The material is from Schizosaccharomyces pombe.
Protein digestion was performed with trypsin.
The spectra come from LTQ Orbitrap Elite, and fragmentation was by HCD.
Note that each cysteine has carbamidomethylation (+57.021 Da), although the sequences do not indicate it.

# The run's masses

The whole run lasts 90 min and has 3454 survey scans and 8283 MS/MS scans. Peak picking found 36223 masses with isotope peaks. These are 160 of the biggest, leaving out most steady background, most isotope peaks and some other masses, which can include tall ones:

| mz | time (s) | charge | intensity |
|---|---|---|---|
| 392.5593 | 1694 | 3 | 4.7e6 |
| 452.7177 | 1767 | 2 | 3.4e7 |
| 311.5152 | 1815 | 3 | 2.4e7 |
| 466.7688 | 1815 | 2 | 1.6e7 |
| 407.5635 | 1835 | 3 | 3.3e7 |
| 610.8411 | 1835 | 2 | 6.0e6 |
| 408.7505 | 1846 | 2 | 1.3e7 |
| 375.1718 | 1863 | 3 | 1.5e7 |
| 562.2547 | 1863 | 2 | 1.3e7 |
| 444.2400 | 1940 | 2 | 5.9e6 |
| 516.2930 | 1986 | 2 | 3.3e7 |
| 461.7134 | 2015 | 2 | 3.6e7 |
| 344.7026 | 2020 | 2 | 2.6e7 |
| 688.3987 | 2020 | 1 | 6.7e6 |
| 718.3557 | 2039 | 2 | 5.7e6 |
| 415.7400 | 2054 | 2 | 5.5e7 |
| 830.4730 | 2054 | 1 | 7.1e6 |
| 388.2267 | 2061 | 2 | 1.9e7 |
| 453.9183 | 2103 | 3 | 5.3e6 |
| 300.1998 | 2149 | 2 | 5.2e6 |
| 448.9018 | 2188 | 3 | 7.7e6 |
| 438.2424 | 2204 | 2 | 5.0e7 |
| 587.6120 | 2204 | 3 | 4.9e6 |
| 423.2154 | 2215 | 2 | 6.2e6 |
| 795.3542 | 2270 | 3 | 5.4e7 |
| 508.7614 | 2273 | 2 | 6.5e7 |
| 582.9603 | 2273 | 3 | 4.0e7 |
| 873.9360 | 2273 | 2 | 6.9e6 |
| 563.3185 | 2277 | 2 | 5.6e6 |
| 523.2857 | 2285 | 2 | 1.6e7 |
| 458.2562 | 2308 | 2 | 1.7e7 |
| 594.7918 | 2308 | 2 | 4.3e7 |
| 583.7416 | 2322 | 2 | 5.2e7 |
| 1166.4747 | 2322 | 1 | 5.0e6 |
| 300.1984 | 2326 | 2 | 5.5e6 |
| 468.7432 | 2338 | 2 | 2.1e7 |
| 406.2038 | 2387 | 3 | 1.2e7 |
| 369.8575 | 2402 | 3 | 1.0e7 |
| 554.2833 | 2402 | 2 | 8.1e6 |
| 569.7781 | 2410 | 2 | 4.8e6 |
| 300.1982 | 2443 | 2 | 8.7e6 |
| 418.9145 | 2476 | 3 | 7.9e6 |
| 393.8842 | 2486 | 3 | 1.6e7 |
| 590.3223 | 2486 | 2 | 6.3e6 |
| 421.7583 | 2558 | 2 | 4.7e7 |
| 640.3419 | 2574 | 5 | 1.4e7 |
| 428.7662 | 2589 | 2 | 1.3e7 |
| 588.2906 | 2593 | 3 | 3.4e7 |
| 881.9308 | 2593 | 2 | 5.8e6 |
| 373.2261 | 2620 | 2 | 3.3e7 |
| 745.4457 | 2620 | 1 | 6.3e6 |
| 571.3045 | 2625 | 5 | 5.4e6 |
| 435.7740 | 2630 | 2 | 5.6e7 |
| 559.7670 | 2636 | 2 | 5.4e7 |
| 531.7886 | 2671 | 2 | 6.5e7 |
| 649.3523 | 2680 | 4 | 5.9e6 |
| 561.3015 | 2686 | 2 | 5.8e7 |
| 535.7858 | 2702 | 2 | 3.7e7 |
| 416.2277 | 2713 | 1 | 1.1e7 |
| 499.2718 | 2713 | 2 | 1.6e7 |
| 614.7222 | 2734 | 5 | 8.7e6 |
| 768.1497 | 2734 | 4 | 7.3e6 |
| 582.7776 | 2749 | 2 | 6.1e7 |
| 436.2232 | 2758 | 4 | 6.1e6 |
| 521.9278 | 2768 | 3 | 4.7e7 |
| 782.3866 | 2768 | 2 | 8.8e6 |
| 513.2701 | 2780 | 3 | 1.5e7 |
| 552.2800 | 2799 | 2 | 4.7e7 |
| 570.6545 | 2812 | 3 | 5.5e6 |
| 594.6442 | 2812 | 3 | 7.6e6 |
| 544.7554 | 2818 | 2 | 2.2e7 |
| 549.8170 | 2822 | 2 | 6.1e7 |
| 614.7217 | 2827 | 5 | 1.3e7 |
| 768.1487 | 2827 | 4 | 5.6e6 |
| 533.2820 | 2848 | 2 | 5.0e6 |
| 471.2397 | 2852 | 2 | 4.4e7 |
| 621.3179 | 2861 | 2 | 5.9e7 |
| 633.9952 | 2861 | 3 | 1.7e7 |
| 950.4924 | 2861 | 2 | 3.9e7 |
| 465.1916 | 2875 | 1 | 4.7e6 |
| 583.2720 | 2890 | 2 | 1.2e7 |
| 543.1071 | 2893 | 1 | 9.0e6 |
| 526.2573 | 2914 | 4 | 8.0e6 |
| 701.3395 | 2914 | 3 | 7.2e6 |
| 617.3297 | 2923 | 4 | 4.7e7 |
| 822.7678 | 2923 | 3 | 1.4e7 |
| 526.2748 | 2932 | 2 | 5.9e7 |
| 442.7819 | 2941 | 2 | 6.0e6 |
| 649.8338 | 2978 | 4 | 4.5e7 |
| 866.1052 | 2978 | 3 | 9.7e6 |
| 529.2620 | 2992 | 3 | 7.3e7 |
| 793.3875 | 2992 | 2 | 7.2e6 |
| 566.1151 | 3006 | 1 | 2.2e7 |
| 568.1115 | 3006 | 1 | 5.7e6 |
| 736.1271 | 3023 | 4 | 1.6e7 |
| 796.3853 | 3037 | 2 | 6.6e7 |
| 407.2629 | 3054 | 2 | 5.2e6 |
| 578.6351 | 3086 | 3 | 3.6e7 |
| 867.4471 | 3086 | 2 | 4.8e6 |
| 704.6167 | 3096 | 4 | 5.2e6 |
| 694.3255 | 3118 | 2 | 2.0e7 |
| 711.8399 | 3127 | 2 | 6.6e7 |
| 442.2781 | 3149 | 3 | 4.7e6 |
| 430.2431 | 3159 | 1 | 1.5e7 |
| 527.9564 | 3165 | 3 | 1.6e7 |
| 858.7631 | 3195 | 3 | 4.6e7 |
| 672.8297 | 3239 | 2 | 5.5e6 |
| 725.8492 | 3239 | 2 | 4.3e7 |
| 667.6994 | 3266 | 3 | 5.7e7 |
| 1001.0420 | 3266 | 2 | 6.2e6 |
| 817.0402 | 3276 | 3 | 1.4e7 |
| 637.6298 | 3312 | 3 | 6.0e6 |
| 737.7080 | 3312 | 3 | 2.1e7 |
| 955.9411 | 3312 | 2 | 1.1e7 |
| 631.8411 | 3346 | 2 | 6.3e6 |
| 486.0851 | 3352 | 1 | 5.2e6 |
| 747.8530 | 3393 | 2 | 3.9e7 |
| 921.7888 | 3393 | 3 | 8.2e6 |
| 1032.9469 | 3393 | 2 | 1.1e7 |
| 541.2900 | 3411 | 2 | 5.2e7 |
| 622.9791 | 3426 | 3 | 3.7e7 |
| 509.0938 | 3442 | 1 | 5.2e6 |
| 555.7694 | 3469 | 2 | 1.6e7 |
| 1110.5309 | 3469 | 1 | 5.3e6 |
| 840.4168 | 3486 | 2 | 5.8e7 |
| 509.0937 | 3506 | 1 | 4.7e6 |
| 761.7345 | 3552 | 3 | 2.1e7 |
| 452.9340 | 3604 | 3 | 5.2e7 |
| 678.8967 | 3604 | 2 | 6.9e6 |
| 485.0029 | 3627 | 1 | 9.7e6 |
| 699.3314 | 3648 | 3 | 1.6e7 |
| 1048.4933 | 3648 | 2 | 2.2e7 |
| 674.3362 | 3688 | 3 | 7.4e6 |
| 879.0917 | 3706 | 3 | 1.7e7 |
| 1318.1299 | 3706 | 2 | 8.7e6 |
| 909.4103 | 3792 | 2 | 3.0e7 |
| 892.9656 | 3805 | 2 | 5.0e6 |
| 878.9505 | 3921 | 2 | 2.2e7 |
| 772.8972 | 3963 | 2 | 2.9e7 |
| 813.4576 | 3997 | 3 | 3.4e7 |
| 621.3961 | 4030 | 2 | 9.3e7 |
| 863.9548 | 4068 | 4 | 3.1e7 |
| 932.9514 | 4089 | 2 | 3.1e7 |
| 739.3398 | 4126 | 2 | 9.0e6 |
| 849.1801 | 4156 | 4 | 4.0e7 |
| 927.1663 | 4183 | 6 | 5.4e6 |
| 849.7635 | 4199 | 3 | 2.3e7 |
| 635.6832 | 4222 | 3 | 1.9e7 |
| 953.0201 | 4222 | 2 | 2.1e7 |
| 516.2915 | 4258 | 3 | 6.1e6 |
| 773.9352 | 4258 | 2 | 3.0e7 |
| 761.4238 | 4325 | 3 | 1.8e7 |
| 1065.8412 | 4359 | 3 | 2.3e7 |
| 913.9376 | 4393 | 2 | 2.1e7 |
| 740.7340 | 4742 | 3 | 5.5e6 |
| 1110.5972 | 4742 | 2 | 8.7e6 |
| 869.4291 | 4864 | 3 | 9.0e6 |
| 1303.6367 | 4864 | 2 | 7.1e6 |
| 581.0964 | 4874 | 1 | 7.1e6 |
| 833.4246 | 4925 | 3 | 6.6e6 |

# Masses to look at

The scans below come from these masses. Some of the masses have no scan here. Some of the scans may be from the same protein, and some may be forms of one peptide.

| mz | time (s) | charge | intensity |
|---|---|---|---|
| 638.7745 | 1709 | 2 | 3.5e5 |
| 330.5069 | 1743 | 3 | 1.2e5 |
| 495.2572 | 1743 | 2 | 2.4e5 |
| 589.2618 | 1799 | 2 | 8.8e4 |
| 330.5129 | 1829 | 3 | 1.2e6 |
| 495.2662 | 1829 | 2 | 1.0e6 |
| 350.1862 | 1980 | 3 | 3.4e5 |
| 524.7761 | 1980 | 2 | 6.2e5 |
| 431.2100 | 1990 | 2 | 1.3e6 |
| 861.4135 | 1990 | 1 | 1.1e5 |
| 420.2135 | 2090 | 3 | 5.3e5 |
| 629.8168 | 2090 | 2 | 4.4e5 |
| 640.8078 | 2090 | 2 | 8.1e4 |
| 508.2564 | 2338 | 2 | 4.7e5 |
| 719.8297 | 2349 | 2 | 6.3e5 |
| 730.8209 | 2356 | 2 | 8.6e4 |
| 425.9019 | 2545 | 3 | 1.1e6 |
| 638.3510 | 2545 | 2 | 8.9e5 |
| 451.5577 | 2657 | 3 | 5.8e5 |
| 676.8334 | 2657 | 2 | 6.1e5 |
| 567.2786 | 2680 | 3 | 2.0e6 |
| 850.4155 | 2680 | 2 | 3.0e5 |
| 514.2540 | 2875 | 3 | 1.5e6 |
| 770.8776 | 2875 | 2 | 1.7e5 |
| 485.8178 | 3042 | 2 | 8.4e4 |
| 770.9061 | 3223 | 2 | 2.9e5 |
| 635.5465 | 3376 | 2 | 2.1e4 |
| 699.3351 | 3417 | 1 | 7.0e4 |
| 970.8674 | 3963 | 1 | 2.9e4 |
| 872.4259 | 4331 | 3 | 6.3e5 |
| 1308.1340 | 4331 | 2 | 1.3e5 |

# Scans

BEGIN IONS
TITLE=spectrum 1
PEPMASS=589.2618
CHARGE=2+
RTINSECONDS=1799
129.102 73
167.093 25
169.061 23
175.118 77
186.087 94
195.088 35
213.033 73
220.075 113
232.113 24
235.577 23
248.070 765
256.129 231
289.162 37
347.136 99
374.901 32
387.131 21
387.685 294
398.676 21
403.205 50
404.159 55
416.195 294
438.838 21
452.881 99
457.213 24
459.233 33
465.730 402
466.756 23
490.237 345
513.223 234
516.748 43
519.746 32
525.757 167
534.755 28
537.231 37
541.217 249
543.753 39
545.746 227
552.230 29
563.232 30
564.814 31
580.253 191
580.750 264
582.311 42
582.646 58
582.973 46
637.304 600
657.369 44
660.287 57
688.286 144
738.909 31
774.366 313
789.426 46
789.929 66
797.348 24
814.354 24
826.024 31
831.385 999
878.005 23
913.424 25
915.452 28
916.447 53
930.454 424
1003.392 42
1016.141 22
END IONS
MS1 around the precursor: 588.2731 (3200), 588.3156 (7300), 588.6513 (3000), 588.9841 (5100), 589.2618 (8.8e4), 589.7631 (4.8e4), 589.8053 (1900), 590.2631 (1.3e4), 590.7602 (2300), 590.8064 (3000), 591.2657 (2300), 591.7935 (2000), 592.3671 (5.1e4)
Peak identities: 175.12 y(1), 289.16 y(2), 403.21 y(3), 490.24 y(4), 637.30 y(5), 774.37 y(6), 387.69 y(6)(2+), 831.39 y(7), 416.20 y(7)(2+), 930.45 y(8), 465.73 y(8)(2+), 545.75 y(9)(2+), 248.07 b(2), 347.14 b(3), 404.16 b(4), 541.22 b(5), 688.29 b(6), 814.35 y(7)-NH3, 913.42 y(8)-NH3, 457.21 y(8)-NH3(2+), 537.23 y(9)-NH3(2+), 220.08 a(2), 513.22 a(5), 660.29 a(6), 580.25 prec-H2O(2+), 580.75 prec-NH3(2+), 167.09 int GH-CO, 195.09 int GH
Best candidate: SCVGHFSNNR
Confidence: 99%
Lower-ranked matches: -

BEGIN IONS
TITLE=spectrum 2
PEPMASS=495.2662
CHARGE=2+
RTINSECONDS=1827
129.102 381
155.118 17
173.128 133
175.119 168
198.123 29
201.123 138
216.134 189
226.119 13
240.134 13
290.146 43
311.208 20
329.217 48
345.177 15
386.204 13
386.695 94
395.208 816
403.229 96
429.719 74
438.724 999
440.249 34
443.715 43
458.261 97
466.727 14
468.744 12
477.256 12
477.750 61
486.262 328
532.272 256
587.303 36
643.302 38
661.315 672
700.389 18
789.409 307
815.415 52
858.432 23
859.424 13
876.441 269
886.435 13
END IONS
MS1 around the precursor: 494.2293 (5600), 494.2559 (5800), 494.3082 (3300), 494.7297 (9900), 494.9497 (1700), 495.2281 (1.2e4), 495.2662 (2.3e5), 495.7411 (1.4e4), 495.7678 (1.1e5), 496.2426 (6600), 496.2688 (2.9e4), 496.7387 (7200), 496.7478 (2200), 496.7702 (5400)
Peak identities: 175.12 y(1), 290.15 y(2), 403.23 y(3), 532.27 y(4), 661.32 y(5), 789.41 y(6), 395.21 y(6)(2+), 876.44 y(7), 438.72 y(7)(2+), 201.12 b(2), 329.22 b(3), 458.26 b(4), 587.30 b(5), 700.39 b(6), 815.42 b(7), 386.20 y(3)-NH3, 643.30 y(5)-H2O, 386.70 y(6)-NH3(2+), 858.43 y(7)-H2O, 429.72 y(7)-H2O(2+), 311.21 b(3)-H2O, 440.25 b(4)-H2O, 173.13 a(2), 486.26 prec-H2O(2+), 198.12 int SK-H2O, 216.13 int SK, 345.18 int SKE
Best candidate: LSKEEIDR
Confidence: 99%
Lower-ranked matches: -

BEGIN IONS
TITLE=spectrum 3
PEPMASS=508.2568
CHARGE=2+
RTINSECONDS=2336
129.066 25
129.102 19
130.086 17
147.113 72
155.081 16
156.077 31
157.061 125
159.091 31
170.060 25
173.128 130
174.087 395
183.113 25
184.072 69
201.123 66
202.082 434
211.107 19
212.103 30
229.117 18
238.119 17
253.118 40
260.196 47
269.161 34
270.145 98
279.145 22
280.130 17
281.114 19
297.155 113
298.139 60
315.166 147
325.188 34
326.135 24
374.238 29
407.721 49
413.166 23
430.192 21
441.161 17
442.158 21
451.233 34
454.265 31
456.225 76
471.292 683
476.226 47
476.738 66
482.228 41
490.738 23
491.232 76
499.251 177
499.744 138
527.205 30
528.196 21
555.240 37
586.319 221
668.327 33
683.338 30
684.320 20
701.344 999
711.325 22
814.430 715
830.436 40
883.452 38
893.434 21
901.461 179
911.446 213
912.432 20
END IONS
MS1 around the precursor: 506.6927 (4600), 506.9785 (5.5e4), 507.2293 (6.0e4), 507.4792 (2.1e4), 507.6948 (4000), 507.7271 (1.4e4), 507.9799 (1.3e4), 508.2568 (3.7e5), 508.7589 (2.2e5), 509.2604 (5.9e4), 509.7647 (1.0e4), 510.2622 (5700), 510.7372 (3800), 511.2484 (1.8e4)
Peak identities: 147.11 y(1), 260.20 y(2), 374.24 y(3), 471.29 y(4), 586.32 y(5), 701.34 y(6), 814.43 y(7), 407.72 y(7)(2+), 901.46 y(8), 451.23 y(8)(2+), 202.08 b(2), 315.17 b(3), 430.19 b(4), 129.10 y(1)-H2O, 130.09 y(1)-NH3, 454.27 y(4)-NH3, 683.34 y(6)-H2O, 684.32 y(6)-NH3, 883.45 y(8)-H2O, 184.07 b(2)-H2O, 297.16 b(3)-H2O, 298.14 b(3)-NH3, 413.17 b(4)-NH3, 527.21 b(5)-H2O, 528.20 b(5)-NH3, 174.09 a(2), 499.25 prec-H2O(2+), 499.74 prec-NH3(2+), 173.13 int SL-CO, 183.11 int SL-H2O, 201.12 int SL, 212.10 int PN, 229.12 int LD, 325.19 int PNL, 442.16 int DDPN
Best candidate: NSLDDPNLK
Confidence: 99%
Lower-ranked matches: -

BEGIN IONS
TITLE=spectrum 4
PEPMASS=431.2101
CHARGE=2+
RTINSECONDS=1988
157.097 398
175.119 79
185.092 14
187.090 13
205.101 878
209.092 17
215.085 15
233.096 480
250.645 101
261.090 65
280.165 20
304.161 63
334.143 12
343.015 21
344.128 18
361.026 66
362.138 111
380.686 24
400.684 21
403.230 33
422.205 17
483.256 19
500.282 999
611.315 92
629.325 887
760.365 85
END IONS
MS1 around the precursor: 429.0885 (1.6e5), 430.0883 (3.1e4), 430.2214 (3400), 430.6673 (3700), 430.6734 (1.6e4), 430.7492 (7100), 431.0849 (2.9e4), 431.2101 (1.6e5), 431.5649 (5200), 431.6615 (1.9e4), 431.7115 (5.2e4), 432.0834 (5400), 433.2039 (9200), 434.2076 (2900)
Peak identities: 175.12 y(1), 304.16 y(2), 403.23 y(3), 500.28 y(4), 250.65 y(4)(2+), 629.33 y(5), 760.37 y(6), 380.69 y(6)(2+), 233.10 b(2), 362.14 b(3), 483.26 y(4)-NH3, 611.32 y(5)-H2O, 215.09 b(2)-H2O, 344.13 b(3)-H2O, 205.10 a(2), 334.14 a(3), 422.21 prec-H2O(2+), 261.09 int ME
Best candidate: TMEPVER
Confidence: 99%
Lower-ranked matches: -

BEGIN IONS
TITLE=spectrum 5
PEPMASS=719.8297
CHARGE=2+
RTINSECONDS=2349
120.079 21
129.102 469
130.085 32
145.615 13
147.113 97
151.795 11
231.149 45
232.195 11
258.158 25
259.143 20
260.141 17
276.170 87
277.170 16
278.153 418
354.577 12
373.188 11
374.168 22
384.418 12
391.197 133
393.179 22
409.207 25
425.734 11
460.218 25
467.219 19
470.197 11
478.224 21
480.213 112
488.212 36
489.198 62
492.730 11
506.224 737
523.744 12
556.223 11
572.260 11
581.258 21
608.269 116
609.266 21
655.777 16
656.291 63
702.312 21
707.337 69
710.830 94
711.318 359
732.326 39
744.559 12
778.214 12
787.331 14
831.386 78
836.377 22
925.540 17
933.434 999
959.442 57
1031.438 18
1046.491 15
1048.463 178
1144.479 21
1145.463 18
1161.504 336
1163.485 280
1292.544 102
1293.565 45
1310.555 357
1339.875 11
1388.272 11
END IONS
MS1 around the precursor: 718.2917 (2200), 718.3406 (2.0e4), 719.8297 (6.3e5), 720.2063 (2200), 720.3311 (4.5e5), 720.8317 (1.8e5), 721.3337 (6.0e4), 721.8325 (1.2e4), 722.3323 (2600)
Peak identities: 147.11 y(1), 278.15 y(2), 393.18 y(3), 480.21 y(4), 608.27 y(5), 707.34 y(6), 836.38 y(7), 933.43 y(8), 467.22 y(8)(2+), 1048.46 y(9), 1163.49 y(10), 1310.56 y(11), 655.78 y(11)(2+), 276.17 b(2), 391.20 b(3), 506.22 b(4), 831.39 b(7), 959.44 b(8), 523.74 b(9)(2+), 1161.50 b(10), 581.26 b(10)(2+), 1292.54 b(11), 129.10 y(1)-H2O, 130.09 y(1)-NH3, 260.14 y(2)-H2O, 1031.44 y(9)-NH3, 258.16 b(2)-H2O, 259.14 b(2)-NH3, 373.19 b(3)-H2O, 374.17 b(3)-NH3, 488.21 b(4)-H2O, 489.20 b(4)-NH3, 1144.48 b(10)-NH3, 710.83 prec-H2O(2+), 711.32 prec-NH3(2+), 656.29 int PEVQSD, 120.08 F immonium
Best candidate: KFDDPEVQSDMK
Confidence: 99%
Lower-ranked matches: -

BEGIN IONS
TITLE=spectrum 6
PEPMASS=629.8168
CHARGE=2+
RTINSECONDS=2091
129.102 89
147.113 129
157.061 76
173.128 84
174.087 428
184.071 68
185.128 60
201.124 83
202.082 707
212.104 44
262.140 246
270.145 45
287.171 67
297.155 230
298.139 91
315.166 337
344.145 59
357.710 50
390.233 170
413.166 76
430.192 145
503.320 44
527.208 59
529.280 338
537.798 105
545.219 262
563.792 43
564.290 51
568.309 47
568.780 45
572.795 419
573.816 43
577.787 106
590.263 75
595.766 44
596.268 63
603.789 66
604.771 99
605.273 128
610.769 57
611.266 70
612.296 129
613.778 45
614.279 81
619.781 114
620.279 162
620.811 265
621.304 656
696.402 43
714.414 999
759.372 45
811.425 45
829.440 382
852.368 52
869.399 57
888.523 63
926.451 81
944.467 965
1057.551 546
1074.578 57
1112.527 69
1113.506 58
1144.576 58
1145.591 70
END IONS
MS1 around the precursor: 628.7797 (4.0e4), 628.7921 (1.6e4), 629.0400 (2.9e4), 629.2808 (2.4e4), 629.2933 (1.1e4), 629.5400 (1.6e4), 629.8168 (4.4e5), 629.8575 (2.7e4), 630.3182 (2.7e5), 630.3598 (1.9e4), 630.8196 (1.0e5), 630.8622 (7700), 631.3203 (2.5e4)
Relative to scan 3, the neutral mass is about 243.12 Da heavier. Recurring here: that scan's b(2), b(3), b(4) and y(1). Moved by the same mass: scan 3's y(2) to 503.32 (y(4) here), y(4) to 714.41 (y(6) here), y(5) to 829.44 (y(7) here), y(6) to 944.47 (y(8) here), y(7) to 1057.55 (y(9) here).
Peak identities: 147.11 y(1), 262.14 y(2), 390.23 y(3), 503.32 y(4), 714.41 y(6), 357.71 y(6)(2+), 829.44 y(7), 944.47 y(8), 1057.55 y(9), 529.28 y(9)(2+), 1144.58 y(10), 572.80 y(10)(2+), 202.08 b(2), 315.17 b(3), 430.19 b(4), 545.22 b(5), 869.40 b(8), 1112.53 b(10), 129.10 y(1)-H2O, 696.40 y(6)-H2O, 811.43 y(7)-H2O, 926.45 y(8)-H2O, 563.79 y(10)-H2O(2+), 184.07 b(2)-H2O, 297.16 b(3)-H2O, 298.14 b(3)-NH3, 413.17 b(4)-NH3, 527.21 b(5)-H2O, 852.37 b(8)-NH3, 174.09 a(2), 287.17 a(3), 620.81 prec-H2O(2+), 621.30 prec-NH3(2+), 173.13 int SL-CO, 201.12 int SL, 212.10 int PN, 344.15 int LDD, 568.31 int PNLKD, 564.29 y(10)-H2O(2+)+i
Best candidate: NSLDDPNLKDK
Confidence: 99%
Lower-ranked matches: -

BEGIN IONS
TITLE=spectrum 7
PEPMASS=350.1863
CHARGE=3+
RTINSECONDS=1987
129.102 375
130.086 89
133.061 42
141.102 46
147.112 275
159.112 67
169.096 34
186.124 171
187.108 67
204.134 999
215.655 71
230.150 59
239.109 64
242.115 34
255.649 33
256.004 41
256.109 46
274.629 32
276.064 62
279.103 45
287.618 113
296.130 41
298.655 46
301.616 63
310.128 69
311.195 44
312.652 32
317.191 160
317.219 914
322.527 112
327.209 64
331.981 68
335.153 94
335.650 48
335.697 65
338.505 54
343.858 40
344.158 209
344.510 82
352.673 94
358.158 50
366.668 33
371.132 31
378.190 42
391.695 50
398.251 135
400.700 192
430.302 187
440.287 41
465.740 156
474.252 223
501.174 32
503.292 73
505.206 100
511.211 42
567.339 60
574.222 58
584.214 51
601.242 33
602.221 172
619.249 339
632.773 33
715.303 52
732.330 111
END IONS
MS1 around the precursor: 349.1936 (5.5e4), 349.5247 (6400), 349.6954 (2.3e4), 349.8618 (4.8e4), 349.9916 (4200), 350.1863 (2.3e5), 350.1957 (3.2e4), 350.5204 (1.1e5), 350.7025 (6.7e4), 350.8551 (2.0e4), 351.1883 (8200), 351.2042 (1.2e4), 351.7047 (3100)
Peak identities: 147.11 y(1), 204.13 y(2), 317.22 y(3), 159.11 y(3)(2+), 430.30 y(4), 215.66 y(4)(2+), 474.25 y(8)(2+), 230.15 b(2), 505.21 b(4), 619.25 b(5), 310.13 b(5)(2+), 732.33 b(6), 366.67 b(6)(2+), 129.10 y(1)-H2O, 130.09 y(1)-NH3, 186.12 y(2)-H2O, 187.11 y(2)-NH3, 465.74 y(8)-NH3(2+), 601.24 b(5)-H2O, 602.22 b(5)-NH3, 301.62 b(5)-NH3(2+), 715.30 b(6)-NH3, 358.16 b(6)-NH3(2+), 344.51 prec-NH3(3+), 276.06 int DC
Best candidate: TKDCNLLGK
Confidence: 99%
Lower-ranked matches: -

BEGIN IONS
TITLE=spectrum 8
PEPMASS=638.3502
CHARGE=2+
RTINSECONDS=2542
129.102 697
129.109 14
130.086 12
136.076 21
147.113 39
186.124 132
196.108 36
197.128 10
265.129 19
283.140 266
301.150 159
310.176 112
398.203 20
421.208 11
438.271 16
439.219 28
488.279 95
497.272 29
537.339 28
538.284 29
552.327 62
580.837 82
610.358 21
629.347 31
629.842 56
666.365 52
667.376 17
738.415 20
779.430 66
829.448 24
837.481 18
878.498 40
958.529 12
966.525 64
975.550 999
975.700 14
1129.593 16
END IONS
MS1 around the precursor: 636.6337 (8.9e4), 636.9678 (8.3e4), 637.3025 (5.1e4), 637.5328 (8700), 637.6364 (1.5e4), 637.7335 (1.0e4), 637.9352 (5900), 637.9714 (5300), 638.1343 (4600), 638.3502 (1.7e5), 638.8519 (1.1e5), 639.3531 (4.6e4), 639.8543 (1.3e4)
Peak identities: 147.11 y(1), 310.18 y(2), 439.22 y(3), 538.28 y(4), 779.43 y(6), 878.50 y(7), 975.55 y(8), 488.28 y(8)(2+), 552.33 y(9)(2+), 580.84 y(10)(2+), 301.15 b(3), 398.20 b(4), 497.27 b(5), 610.36 b(6), 738.42 b(7), 837.48 b(8), 966.53 b(9), 1129.59 b(10), 129.10 y(1)-H2O, 130.09 y(1)-NH3, 421.21 y(3)-H2O, 958.53 y(8)-NH3, 283.14 b(3)-H2O, 629.35 prec-H2O(2+), 629.84 prec-NH3(2+), 186.12 int GK, 197.13 int PV, 438.27 int PVLQ, 537.34 int PVLQV, 136.08 Y immonium
Best candidate: DGKPVLQVEYK
Confidence: 99%
Lower-ranked matches: -

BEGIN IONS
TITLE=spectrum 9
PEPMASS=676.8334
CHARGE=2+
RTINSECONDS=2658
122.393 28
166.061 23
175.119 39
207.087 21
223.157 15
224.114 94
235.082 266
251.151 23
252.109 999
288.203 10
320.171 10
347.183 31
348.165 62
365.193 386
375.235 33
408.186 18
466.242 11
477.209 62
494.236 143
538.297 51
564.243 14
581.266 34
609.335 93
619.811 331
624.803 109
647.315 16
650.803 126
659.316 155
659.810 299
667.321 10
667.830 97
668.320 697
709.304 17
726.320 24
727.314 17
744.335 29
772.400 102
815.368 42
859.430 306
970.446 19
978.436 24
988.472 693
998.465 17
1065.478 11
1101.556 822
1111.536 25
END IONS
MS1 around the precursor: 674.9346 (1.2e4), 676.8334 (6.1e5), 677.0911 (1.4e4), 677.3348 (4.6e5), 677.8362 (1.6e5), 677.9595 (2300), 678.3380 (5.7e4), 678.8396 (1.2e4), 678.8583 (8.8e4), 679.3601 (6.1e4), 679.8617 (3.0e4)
Peak identities: 175.12 y(1), 288.20 y(2), 375.24 y(3), 538.30 y(4), 609.34 y(5), 772.40 y(6), 859.43 y(7), 988.47 y(8), 1101.56 y(9), 619.81 y(10)(2+), 252.11 b(2), 365.19 b(3), 494.24 b(4), 581.27 b(5), 744.34 b(6), 815.37 b(7), 408.19 b(7)(2+), 978.44 b(8), 235.08 b(2)-NH3, 347.18 b(3)-H2O, 348.17 b(3)-NH3, 477.21 b(4)-NH3, 564.24 b(5)-NH3, 726.32 b(6)-H2O, 224.11 a(2), 466.24 a(4), 667.83 prec-H2O(2+), 668.32 prec-NH3(2+), 223.16 int HL-CO, 251.15 int HL
Best candidate: NHLESYAYSLR
Confidence: 99%
Lower-ranked matches: -

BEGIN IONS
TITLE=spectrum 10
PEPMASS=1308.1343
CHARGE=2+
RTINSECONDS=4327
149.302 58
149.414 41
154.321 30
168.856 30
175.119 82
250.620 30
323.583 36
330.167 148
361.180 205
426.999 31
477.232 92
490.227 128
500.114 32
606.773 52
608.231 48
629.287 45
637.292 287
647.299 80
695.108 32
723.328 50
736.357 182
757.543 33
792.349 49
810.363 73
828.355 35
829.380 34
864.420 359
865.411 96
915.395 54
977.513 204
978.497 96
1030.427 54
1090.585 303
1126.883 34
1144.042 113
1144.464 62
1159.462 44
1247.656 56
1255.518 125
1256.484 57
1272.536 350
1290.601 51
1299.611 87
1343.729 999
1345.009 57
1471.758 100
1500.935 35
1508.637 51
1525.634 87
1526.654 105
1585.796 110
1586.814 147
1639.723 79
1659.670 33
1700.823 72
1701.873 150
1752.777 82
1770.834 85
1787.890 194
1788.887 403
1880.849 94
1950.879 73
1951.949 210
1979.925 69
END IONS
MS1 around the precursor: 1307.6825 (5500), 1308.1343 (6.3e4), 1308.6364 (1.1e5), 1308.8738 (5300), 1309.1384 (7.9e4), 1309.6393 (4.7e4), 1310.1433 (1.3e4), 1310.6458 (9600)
Peak identities: 175.12 y(1), 361.18 y(3), 490.23 y(4), 637.29 y(5), 736.36 y(6), 864.42 y(7), 977.51 y(8), 1090.59 y(9), 1343.73 y(12), 1787.89 y(16), 330.17 b(3), 477.23 b(4), 915.40 b(8), 1030.43 b(9), 1144.46 b(10), 1272.54 b(11), 1770.83 y(16)-NH3, 647.30 b(6)-H2O, 810.36 b(7)-H2O, 1255.52 b(11)-NH3, 1508.64 b(14)-NH3, 1299.61 prec-NH3(2+), 1788.89 y(16)+i
Best candidate: SEIFSTYSDNQPGVLIQVFEGER
Confidence: 99%
Lower-ranked matches: -

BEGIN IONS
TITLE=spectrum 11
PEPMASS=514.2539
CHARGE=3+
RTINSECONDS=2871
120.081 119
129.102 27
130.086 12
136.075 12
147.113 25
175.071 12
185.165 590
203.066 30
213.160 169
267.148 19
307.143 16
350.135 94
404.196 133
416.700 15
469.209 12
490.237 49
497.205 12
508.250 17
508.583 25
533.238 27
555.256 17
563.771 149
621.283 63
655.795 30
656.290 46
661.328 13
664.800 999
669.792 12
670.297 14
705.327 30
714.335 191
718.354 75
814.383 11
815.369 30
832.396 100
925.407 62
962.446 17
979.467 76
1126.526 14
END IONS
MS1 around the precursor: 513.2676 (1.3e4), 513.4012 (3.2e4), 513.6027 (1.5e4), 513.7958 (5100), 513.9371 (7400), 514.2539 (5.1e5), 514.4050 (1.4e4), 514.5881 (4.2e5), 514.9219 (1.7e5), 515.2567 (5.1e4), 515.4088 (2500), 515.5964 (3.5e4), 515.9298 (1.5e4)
Peak identities: 147.11 y(1), 307.14 y(2), 404.20 y(3), 533.24 y(4), 661.33 y(5), 718.35 y(6), 832.40 y(7), 416.70 y(7)(2+), 979.47 y(8), 490.24 y(8)(2+), 1126.53 y(9), 563.77 y(9)(2+), 621.28 y(10)(2+), 664.80 y(11)(2+), 714.34 y(12)(2+), 213.16 b(2), 129.10 y(1)-H2O, 130.09 y(1)-NH3, 814.38 y(7)-H2O, 815.37 y(7)-NH3, 962.45 y(8)-NH3, 555.26 y(9)-NH3(2+), 655.80 y(11)-H2O(2+), 656.29 y(11)-NH3(2+), 705.33 y(12)-H2O(2+), 185.17 a(2), 508.25 prec-H2O(3+), 508.58 prec-NH3(3+), 175.07 int SD-CO, 203.07 int SD, 350.14 int SDF, 497.21 int SDFF, 120.08 F immonium
Best candidate: LVSDFFNGKEPCK
Confidence: 99%
Lower-ranked matches: -

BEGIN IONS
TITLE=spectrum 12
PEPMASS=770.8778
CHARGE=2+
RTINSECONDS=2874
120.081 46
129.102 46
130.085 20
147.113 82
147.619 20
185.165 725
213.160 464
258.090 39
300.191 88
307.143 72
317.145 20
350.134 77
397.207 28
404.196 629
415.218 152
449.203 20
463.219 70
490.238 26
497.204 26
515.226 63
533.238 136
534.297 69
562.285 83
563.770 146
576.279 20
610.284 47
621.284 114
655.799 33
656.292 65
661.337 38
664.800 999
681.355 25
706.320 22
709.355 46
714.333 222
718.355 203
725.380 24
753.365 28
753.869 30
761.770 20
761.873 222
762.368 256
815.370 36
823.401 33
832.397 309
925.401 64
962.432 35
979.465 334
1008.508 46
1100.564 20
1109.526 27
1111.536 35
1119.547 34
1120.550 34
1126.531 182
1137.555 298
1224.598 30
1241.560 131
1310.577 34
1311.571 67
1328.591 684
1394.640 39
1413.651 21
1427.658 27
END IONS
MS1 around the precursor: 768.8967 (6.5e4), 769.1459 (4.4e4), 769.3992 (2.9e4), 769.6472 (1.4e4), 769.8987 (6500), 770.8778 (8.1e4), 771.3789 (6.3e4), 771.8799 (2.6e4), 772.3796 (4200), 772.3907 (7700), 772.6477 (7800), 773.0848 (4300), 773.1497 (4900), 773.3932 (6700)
Same neutral mass as scan 11, in a different charge state and at about the same time. The peaks in common include scan 11's y(7), y(8), y(8)(2+), y(9), y(9)(2+), y(10)(2+), y(11)(2+) and y(12)(2+).
Peak identities: 147.11 y(1), 307.14 y(2), 404.20 y(3), 533.24 y(4), 661.34 y(5), 718.36 y(6), 832.40 y(7), 979.47 y(8), 490.24 y(8)(2+), 1126.53 y(9), 563.77 y(9)(2+), 1241.56 y(10), 621.28 y(10)(2+), 1328.59 y(11), 664.80 y(11)(2+), 1427.66 y(12), 714.33 y(12)(2+), 213.16 b(2), 300.19 b(3), 415.22 b(4), 562.29 b(5), 709.36 b(6), 823.40 b(7), 1008.51 b(9), 1137.56 b(10), 1394.64 b(12), 129.10 y(1)-H2O, 130.09 y(1)-NH3, 515.23 y(4)-H2O, 815.37 y(7)-NH3, 962.43 y(8)-NH3, 1310.58 y(11)-H2O, 1311.57 y(11)-NH3, 655.80 y(11)-H2O(2+), 656.29 y(11)-NH3(2+), 397.21 b(4)-H2O, 1119.55 b(10)-H2O, 185.17 a(2), 681.36 a(6), 761.87 prec-H2O(2+), 762.37 prec-NH3(2+), 258.09 int PC, 350.13 int SDF, 449.20 int VSDF, 497.20 int SDFF, 120.08 F immonium, 1120.55 b(10)-H2O+i
Best candidate: LVSDFFNGKEPCK
Confidence: 99%
Lower-ranked matches: -

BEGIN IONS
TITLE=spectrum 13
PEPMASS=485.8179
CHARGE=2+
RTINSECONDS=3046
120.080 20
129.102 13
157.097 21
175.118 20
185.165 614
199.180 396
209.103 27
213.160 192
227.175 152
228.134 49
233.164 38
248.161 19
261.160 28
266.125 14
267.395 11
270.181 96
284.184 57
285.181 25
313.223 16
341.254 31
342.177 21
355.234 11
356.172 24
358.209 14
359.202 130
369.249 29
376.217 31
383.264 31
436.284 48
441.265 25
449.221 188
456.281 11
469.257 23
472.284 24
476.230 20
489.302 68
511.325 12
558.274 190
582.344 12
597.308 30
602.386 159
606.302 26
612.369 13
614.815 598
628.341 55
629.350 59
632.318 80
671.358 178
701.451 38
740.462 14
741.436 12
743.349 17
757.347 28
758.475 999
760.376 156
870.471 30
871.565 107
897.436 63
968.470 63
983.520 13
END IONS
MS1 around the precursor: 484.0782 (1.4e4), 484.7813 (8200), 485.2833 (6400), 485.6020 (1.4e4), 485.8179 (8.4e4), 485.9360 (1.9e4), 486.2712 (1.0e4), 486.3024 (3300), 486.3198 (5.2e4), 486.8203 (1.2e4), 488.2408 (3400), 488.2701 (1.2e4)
Peak identities: 248.16 y(2), 376.22 y(3), 489.30 y(4), 602.39 y(5), 701.45 y(6), 758.48 y(7), 871.57 y(8), 436.28 y(8)(2+), 213.16 b(2), 270.18 b(3), 369.25 b(4), 129.10 y(1)-H2O, 358.21 y(3)-H2O, 740.46 y(7)-H2O, 185.17 a(2), 341.25 a(4), 157.10 int GV, 355.23 int LLQ, 383.26 int IGVL, 456.28 int LLQT
Best candidate: VIGVLLQTK
Confidence: 99%
Lower-ranked matches: -
Likely also present: LLLFAHQCIPSR (3+, m/z 485.60): 175.12 y(1), 227.18 b(2), 359.20 y(3), 472.28 y(4), 632.32 y(5), 760.38 y(6), 897.44 y(7), 968.47 y(8)

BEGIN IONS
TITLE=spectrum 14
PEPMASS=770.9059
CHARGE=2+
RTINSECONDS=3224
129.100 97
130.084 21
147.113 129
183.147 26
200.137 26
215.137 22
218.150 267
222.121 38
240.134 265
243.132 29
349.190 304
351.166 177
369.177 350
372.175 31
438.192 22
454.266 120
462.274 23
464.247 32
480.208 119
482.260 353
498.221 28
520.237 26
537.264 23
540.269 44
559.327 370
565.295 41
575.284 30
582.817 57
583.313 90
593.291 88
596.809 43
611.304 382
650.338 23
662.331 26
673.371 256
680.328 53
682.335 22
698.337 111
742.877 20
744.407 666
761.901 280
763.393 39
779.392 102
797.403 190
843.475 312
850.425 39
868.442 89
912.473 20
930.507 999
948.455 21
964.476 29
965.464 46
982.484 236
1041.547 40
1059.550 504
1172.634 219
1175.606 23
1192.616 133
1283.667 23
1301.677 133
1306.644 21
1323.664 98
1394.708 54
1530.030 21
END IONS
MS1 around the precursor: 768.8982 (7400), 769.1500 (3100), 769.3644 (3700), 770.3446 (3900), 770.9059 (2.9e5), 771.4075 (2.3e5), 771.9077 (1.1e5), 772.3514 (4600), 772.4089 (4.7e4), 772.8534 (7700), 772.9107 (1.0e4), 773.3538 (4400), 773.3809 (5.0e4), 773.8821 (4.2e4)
Peak identities: 147.11 y(1), 218.15 y(2), 349.19 y(3), 462.27 y(4), 559.33 y(5), 673.37 y(6), 744.41 y(7), 843.48 y(8), 930.51 y(9), 1059.55 y(10), 1172.63 y(11), 1301.68 y(12), 240.13 b(2), 369.18 b(3), 482.26 b(4), 611.30 b(5), 698.34 b(6), 797.40 b(7), 868.44 b(8), 982.48 b(9), 540.27 b(10)(2+), 1192.62 b(11), 596.81 b(11)(2+), 1323.66 b(12), 662.33 b(12)(2+), 1394.71 b(13), 130.08 y(1)-NH3, 200.14 y(2)-H2O, 1041.55 y(10)-H2O, 1283.67 y(12)-H2O, 222.12 b(2)-H2O, 351.17 b(3)-H2O, 464.25 b(4)-H2O, 593.29 b(5)-H2O, 680.33 b(6)-H2O, 779.39 b(7)-H2O, 850.43 b(8)-H2O, 964.48 b(9)-H2O, 965.46 b(9)-NH3, 1306.64 b(12)-NH3, 454.27 a(4), 761.90 prec-H2O(2+), 215.14 int EL-CO, 243.13 int EL, 372.18 int ELE
Best candidate: (-17.03)-QKELESVANPIMAK
Confidence: 99%
Lower-ranked matches: -

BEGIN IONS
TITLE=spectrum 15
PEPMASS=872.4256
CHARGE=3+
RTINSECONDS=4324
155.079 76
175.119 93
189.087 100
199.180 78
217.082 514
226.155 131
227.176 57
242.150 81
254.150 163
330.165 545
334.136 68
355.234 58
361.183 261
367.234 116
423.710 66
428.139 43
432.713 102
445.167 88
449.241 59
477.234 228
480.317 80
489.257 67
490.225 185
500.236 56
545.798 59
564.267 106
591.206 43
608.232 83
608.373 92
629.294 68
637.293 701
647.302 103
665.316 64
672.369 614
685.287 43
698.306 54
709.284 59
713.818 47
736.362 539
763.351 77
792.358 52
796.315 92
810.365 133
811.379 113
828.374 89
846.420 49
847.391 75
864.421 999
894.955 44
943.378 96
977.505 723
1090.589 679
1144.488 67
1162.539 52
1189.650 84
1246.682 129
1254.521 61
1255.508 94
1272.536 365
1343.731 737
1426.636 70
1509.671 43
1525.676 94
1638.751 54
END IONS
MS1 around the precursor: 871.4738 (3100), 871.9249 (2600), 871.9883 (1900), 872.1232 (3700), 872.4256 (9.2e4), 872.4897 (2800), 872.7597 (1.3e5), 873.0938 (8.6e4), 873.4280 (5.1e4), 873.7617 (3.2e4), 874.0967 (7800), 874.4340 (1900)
Same neutral mass as scan 10, in a different charge state and at about the same time. Shared peaks include that scan's y(3), y(4), y(5), y(6), y(7), y(8), y(9) and y(12).
Peak identities: 175.12 y(1), 361.18 y(3), 490.23 y(4), 637.29 y(5), 736.36 y(6), 864.42 y(7), 432.71 y(7)(2+), 977.51 y(8), 489.26 y(8)(2+), 1090.59 y(9), 545.80 y(9)(2+), 1189.65 y(10), 1246.68 y(11), 1343.73 y(12), 672.37 y(12)(2+), 217.08 b(2), 330.17 b(3), 477.23 b(4), 564.27 b(5), 665.32 b(6), 828.37 b(7), 1144.49 b(10), 1272.54 b(11), 1525.68 b(14), 1638.75 b(15), 847.39 y(7)-NH3, 423.71 y(7)-H2O(2+), 647.30 b(6)-H2O, 810.37 b(7)-H2O, 1254.52 b(11)-H2O, 1255.51 b(11)-NH3, 189.09 a(2), 449.24 a(4), 199.18 int LI-CO, 227.18 int LI, 242.15 int IQ, 254.15 int PGV, 355.23 int LIQ, 367.23 int PGVL, 445.17 int SDNQ, 480.32 int PGVLI, 608.37 int PGVLIQ
Best candidate: SEIFSTYSDNQPGVLIQVFEGER
Confidence: 99%
Lower-ranked matches: -

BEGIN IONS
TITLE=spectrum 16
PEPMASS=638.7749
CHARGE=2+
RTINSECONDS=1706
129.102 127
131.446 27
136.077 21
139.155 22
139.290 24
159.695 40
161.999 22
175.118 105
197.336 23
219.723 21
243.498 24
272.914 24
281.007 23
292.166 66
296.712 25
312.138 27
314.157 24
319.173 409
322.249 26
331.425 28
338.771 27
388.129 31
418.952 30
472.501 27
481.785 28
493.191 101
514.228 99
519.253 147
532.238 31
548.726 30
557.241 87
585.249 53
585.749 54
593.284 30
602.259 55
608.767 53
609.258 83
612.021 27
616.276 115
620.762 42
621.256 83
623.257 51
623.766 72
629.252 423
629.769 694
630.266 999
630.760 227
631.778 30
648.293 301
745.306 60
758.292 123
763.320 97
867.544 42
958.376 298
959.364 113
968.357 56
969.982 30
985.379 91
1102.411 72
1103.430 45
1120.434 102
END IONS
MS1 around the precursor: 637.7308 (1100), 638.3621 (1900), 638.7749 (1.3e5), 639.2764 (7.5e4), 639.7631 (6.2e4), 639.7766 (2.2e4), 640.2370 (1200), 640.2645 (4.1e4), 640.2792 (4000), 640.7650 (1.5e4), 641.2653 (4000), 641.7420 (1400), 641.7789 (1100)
Peak identities: 175.12 y(1), 319.17 y(3), 519.25 y(5), 648.29 y(6), 763.32 y(7), 985.38 y(9), 493.19 y(9)(2+), 557.24 y(10)(2+), 292.17 b(2), 514.23 b(4), 629.25 b(5), 758.29 b(6), 958.38 b(8), 1102.41 b(10), 745.31 y(7)-H2O, 968.36 y(9)-NH3, 548.73 y(10)-NH3(2+), 629.77 prec-H2O(2+), 630.27 prec-NH3(2+), 136.08 Y immonium
Best candidate: YKAEDEAESGR + a sodium ion in place of a proton (+21.982 Da) (site open)
Confidence: 90%
Lower-ranked matches: -

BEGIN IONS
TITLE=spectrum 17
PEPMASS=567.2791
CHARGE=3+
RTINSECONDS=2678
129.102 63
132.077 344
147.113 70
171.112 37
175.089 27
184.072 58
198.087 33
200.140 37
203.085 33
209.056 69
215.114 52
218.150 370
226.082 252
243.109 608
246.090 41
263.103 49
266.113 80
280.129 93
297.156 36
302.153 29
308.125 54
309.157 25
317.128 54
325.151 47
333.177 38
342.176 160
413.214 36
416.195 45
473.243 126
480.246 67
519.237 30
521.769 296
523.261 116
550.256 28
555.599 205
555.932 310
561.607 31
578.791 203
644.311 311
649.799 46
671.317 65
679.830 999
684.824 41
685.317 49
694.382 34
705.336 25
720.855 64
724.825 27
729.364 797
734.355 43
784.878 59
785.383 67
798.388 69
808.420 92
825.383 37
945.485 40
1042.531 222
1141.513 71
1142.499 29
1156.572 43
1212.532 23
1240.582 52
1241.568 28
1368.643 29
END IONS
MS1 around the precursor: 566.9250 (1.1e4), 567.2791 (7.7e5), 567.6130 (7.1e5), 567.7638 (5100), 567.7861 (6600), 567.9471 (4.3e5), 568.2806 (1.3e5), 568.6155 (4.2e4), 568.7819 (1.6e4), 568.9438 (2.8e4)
Peak identities: 147.11 y(1), 218.15 y(2), 333.18 y(3), 480.25 y(4), 694.38 y(6), 808.42 y(7), 945.49 y(8), 473.24 y(8)(2+), 1042.53 y(9), 521.77 y(9)(2+), 1156.57 y(10), 578.79 y(10)(2+), 644.31 y(11)(2+), 679.83 y(12)(2+), 729.36 y(13)(2+), 243.11 b(2), 342.18 b(3), 413.21 b(4), 129.10 y(1)-H2O, 200.14 y(2)-H2O, 671.32 y(12)-NH3(2+), 720.86 y(13)-NH3(2+), 784.88 y(14)-NH3(2+), 226.08 b(2)-NH3, 325.15 b(3)-NH3, 215.11 a(2), 561.61 prec-NH3(3+), 171.11 int VA, 175.09 int AM-CO, 203.09 int AM, 246.09 int MN, 263.10 int FD, 302.15 int VAM, 317.13 int AMN, 416.20 int VAMN, 785.38 y(14)-NH3(2+)+i
Best candidate: NQVAMNPHNTIFDAK
Confidence: 99%
Lower-ranked matches: -

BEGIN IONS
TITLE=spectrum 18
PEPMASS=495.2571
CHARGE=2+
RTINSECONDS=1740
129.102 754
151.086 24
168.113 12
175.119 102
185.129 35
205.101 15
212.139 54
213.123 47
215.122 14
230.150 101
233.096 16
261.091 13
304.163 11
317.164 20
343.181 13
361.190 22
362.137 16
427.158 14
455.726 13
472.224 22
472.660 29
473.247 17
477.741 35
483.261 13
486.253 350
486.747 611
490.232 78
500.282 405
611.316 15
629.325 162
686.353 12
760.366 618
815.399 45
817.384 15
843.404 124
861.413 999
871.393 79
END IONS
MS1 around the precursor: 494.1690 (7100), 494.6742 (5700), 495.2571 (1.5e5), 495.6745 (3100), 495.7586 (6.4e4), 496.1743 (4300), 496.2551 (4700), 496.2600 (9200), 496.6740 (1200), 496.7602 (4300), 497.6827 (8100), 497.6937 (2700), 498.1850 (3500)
Relative to scan 4, the neutral mass is about 128.09 Da heavier. The peaks in common include that scan's y(1), y(2), y(4), y(5) and y(6). Moved by the same mass: that scan's b(2) to 361.19 (b(3) here), b(3) to 490.23 (b(4) here).
Peak identities: 175.12 y(1), 304.16 y(2), 500.28 y(4), 629.33 y(5), 760.37 y(6), 861.41 y(7), 230.15 b(2), 361.19 b(3), 490.23 b(4), 686.35 b(6), 815.40 b(7), 483.26 y(4)-NH3, 611.32 y(5)-H2O, 843.40 y(7)-H2O, 212.14 b(2)-H2O, 213.12 b(2)-NH3, 343.18 b(3)-H2O, 472.22 b(4)-H2O, 486.25 prec-H2O(2+), 486.75 prec-NH3(2+), 205.10 int TM-CO, 233.10 int TM, 261.09 int ME, 362.14 int TME
Best candidate: KTMEPVER
Confidence: 99%
Lower-ranked matches: -

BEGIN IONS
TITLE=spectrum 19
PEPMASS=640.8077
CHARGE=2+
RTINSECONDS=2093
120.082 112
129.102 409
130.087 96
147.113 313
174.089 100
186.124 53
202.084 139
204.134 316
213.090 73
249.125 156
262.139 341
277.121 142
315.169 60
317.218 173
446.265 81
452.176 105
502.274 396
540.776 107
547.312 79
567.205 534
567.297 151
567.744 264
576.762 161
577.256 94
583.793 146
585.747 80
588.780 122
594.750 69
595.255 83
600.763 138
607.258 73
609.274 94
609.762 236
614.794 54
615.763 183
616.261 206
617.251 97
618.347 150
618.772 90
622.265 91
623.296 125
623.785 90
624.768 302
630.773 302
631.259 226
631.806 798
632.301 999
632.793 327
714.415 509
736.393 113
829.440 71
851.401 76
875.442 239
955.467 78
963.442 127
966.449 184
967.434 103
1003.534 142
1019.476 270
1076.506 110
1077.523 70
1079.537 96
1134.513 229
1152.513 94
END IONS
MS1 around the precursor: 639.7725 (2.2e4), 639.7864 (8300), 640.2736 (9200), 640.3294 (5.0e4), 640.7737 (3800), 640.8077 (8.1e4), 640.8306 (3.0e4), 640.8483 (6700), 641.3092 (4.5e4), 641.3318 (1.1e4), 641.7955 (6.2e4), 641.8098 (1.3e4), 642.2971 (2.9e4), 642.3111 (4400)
Compared with scan 6, this peptide measures about 21.98 Da heavier. Shared peaks include that scan's b(2), b(3), y(1), y(2), y(6) and y(7). Moved by the same mass: that scan's b(4) to 452.18, b(5) to 567.21, b(10) to 1134.51, y(8) to 966.45, y(9) to 1079.54.
Peak identities: 147.11 y(1), 262.14 y(2), 714.42 y(6), 829.44 y(7), 966.45 y(8), 1079.54 y(9), 583.79 y(10)(2+), 202.08 b(2), 315.17 b(3), 452.18 b(4), 567.21 b(5), 1019.48 b(9), 1134.51 b(10), 129.10 y(1)-H2O, 130.09 y(1)-NH3, 174.09 a(2), 631.81 prec-H2O(2+), 632.30 prec-NH3(2+)
Best candidate: NSLDDPNLKDK plus a sodium ion in place of a proton (+21.982 Da), site not determined
Confidence: 90%
Lower-ranked matches: -

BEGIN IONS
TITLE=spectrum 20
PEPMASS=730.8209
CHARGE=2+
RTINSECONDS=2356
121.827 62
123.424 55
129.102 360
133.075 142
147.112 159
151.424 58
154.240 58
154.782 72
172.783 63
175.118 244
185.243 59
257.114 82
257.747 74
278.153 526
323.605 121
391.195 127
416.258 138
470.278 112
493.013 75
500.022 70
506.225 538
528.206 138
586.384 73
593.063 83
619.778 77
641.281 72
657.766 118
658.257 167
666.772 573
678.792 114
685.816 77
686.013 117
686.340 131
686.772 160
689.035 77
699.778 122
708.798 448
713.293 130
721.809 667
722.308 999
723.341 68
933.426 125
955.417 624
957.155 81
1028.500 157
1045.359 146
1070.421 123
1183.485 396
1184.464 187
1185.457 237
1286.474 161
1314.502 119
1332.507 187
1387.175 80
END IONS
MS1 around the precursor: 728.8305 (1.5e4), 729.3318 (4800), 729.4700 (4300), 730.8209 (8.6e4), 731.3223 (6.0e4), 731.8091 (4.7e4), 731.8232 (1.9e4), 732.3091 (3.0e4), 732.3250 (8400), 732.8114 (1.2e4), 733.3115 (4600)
Relative to scan 5, this peptide measures about 21.98 Da heavier. The peaks in common include that scan's b(3), b(4), y(1) and y(2). Moved by the same mass, divided by the ion's charge: that scan's b(10) to 1183.49, y(8) to 955.42, y(10) to 1185.46, y(11)(2+) to 666.77.
Peak identities: 147.11 y(1), 278.15 y(2), 955.42 y(8), 1185.46 y(10), 666.77 y(11)(2+), 391.20 b(3), 506.23 b(4), 1183.49 b(10), 657.77 b(11)(2+), 129.10 y(1)-H2O, 658.26 y(11)-NH3(2+), 721.81 prec-H2O(2+), 722.31 prec-NH3(2+)
Best candidate: KFDDPEVQSDMK, carrying a sodium ion in place of a proton (+21.982 Da) at an undetermined site
Confidence: 90%
Lower-ranked matches: -

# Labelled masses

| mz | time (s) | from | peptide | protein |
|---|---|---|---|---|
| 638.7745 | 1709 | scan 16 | YKAEDEAESGR and a sodium ion in place of a proton (+21.982 Da), position not fixed by the fragments | ssa2 |
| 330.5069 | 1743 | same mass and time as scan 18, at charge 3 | KTMEPVER | ssa2 |
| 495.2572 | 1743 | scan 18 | KTMEPVER | ssa2 |
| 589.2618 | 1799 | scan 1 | SCVGHFSNNR | ssa2 (or a close relative) |
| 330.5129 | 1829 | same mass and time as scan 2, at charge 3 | LSKEEIDR | ssa2 (or a close relative) |
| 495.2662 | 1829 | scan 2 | LSKEEIDR | ssa2 (or a close relative) |
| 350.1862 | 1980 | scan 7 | TKDCNLLGK | ssa2 (or a close relative) |
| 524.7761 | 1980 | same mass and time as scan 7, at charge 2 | TKDCNLLGK | ssa2 (or a close relative) |
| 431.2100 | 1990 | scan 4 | TMEPVER | ssa2 |
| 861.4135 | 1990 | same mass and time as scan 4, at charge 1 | TMEPVER | ssa2 |
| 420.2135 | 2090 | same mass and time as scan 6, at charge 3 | NSLDDPNLKDK | ssa2 (or a close relative) |
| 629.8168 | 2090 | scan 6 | NSLDDPNLKDK | ssa2 (or a close relative) |
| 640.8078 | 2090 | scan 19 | NSLDDPNLKDK plus a sodium ion in place of a proton (+21.982 Da), site not determined | ssa2 (or a close relative) |
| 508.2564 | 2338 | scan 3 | NSLDDPNLK | ssa2 (or a close relative) |
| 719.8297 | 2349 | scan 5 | KFDDPEVQSDMK | ssa2 |
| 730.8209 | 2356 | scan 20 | KFDDPEVQSDMK and a sodium ion in place of a proton (+21.982 Da), position not fixed by the fragments | ssa2 |
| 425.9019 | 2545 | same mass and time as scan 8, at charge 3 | DGKPVLQVEYK | ssa2 |
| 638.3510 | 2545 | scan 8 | DGKPVLQVEYK | ssa2 |
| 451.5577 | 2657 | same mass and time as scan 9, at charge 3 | NHLESYAYSLR | ssa2 (or a close relative) |
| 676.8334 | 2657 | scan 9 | NHLESYAYSLR | ssa2 (or a close relative) |
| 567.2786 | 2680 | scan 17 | NQVAMNPHNTIFDAK | ssa2 (or a close relative) |
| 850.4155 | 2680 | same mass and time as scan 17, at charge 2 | NQVAMNPHNTIFDAK | ssa2 (or a close relative) |
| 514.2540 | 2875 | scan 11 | LVSDFFNGKEPCK | ssa2 (or a close relative) |
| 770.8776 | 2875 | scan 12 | LVSDFFNGKEPCK | ssa2 (or a close relative) |
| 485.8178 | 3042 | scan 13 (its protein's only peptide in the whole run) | VIGVLLQTK | set2 (rests on one peptide) |
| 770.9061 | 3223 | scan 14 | (-17.03)-QKELESVANPIMAK | ssa2 |
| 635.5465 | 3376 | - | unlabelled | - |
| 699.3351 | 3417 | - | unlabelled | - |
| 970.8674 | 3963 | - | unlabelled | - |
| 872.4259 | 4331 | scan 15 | SEIFSTYSDNQPGVLIQVFEGER | ssa2 |
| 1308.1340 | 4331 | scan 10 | SEIFSTYSDNQPGVLIQVFEGER | ssa2 |

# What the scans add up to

- Scans 1, 2, 3, 4, 5, 6, 7, 8, 9, 10, 11, 12, 14, 15, 16, 17, 18, 19 and 20: 15 peptides of Probable heat shock protein ssa2 (ssa2, O59855). These scans cover residues 14-23, 55-69, 75-86, 96-106, 310-317, 347-359, 423-445, 448-456, 508-515, 523-533, 538-559 and 594-607 of its 647 residues. 8 of the peptides could also come from a close relative.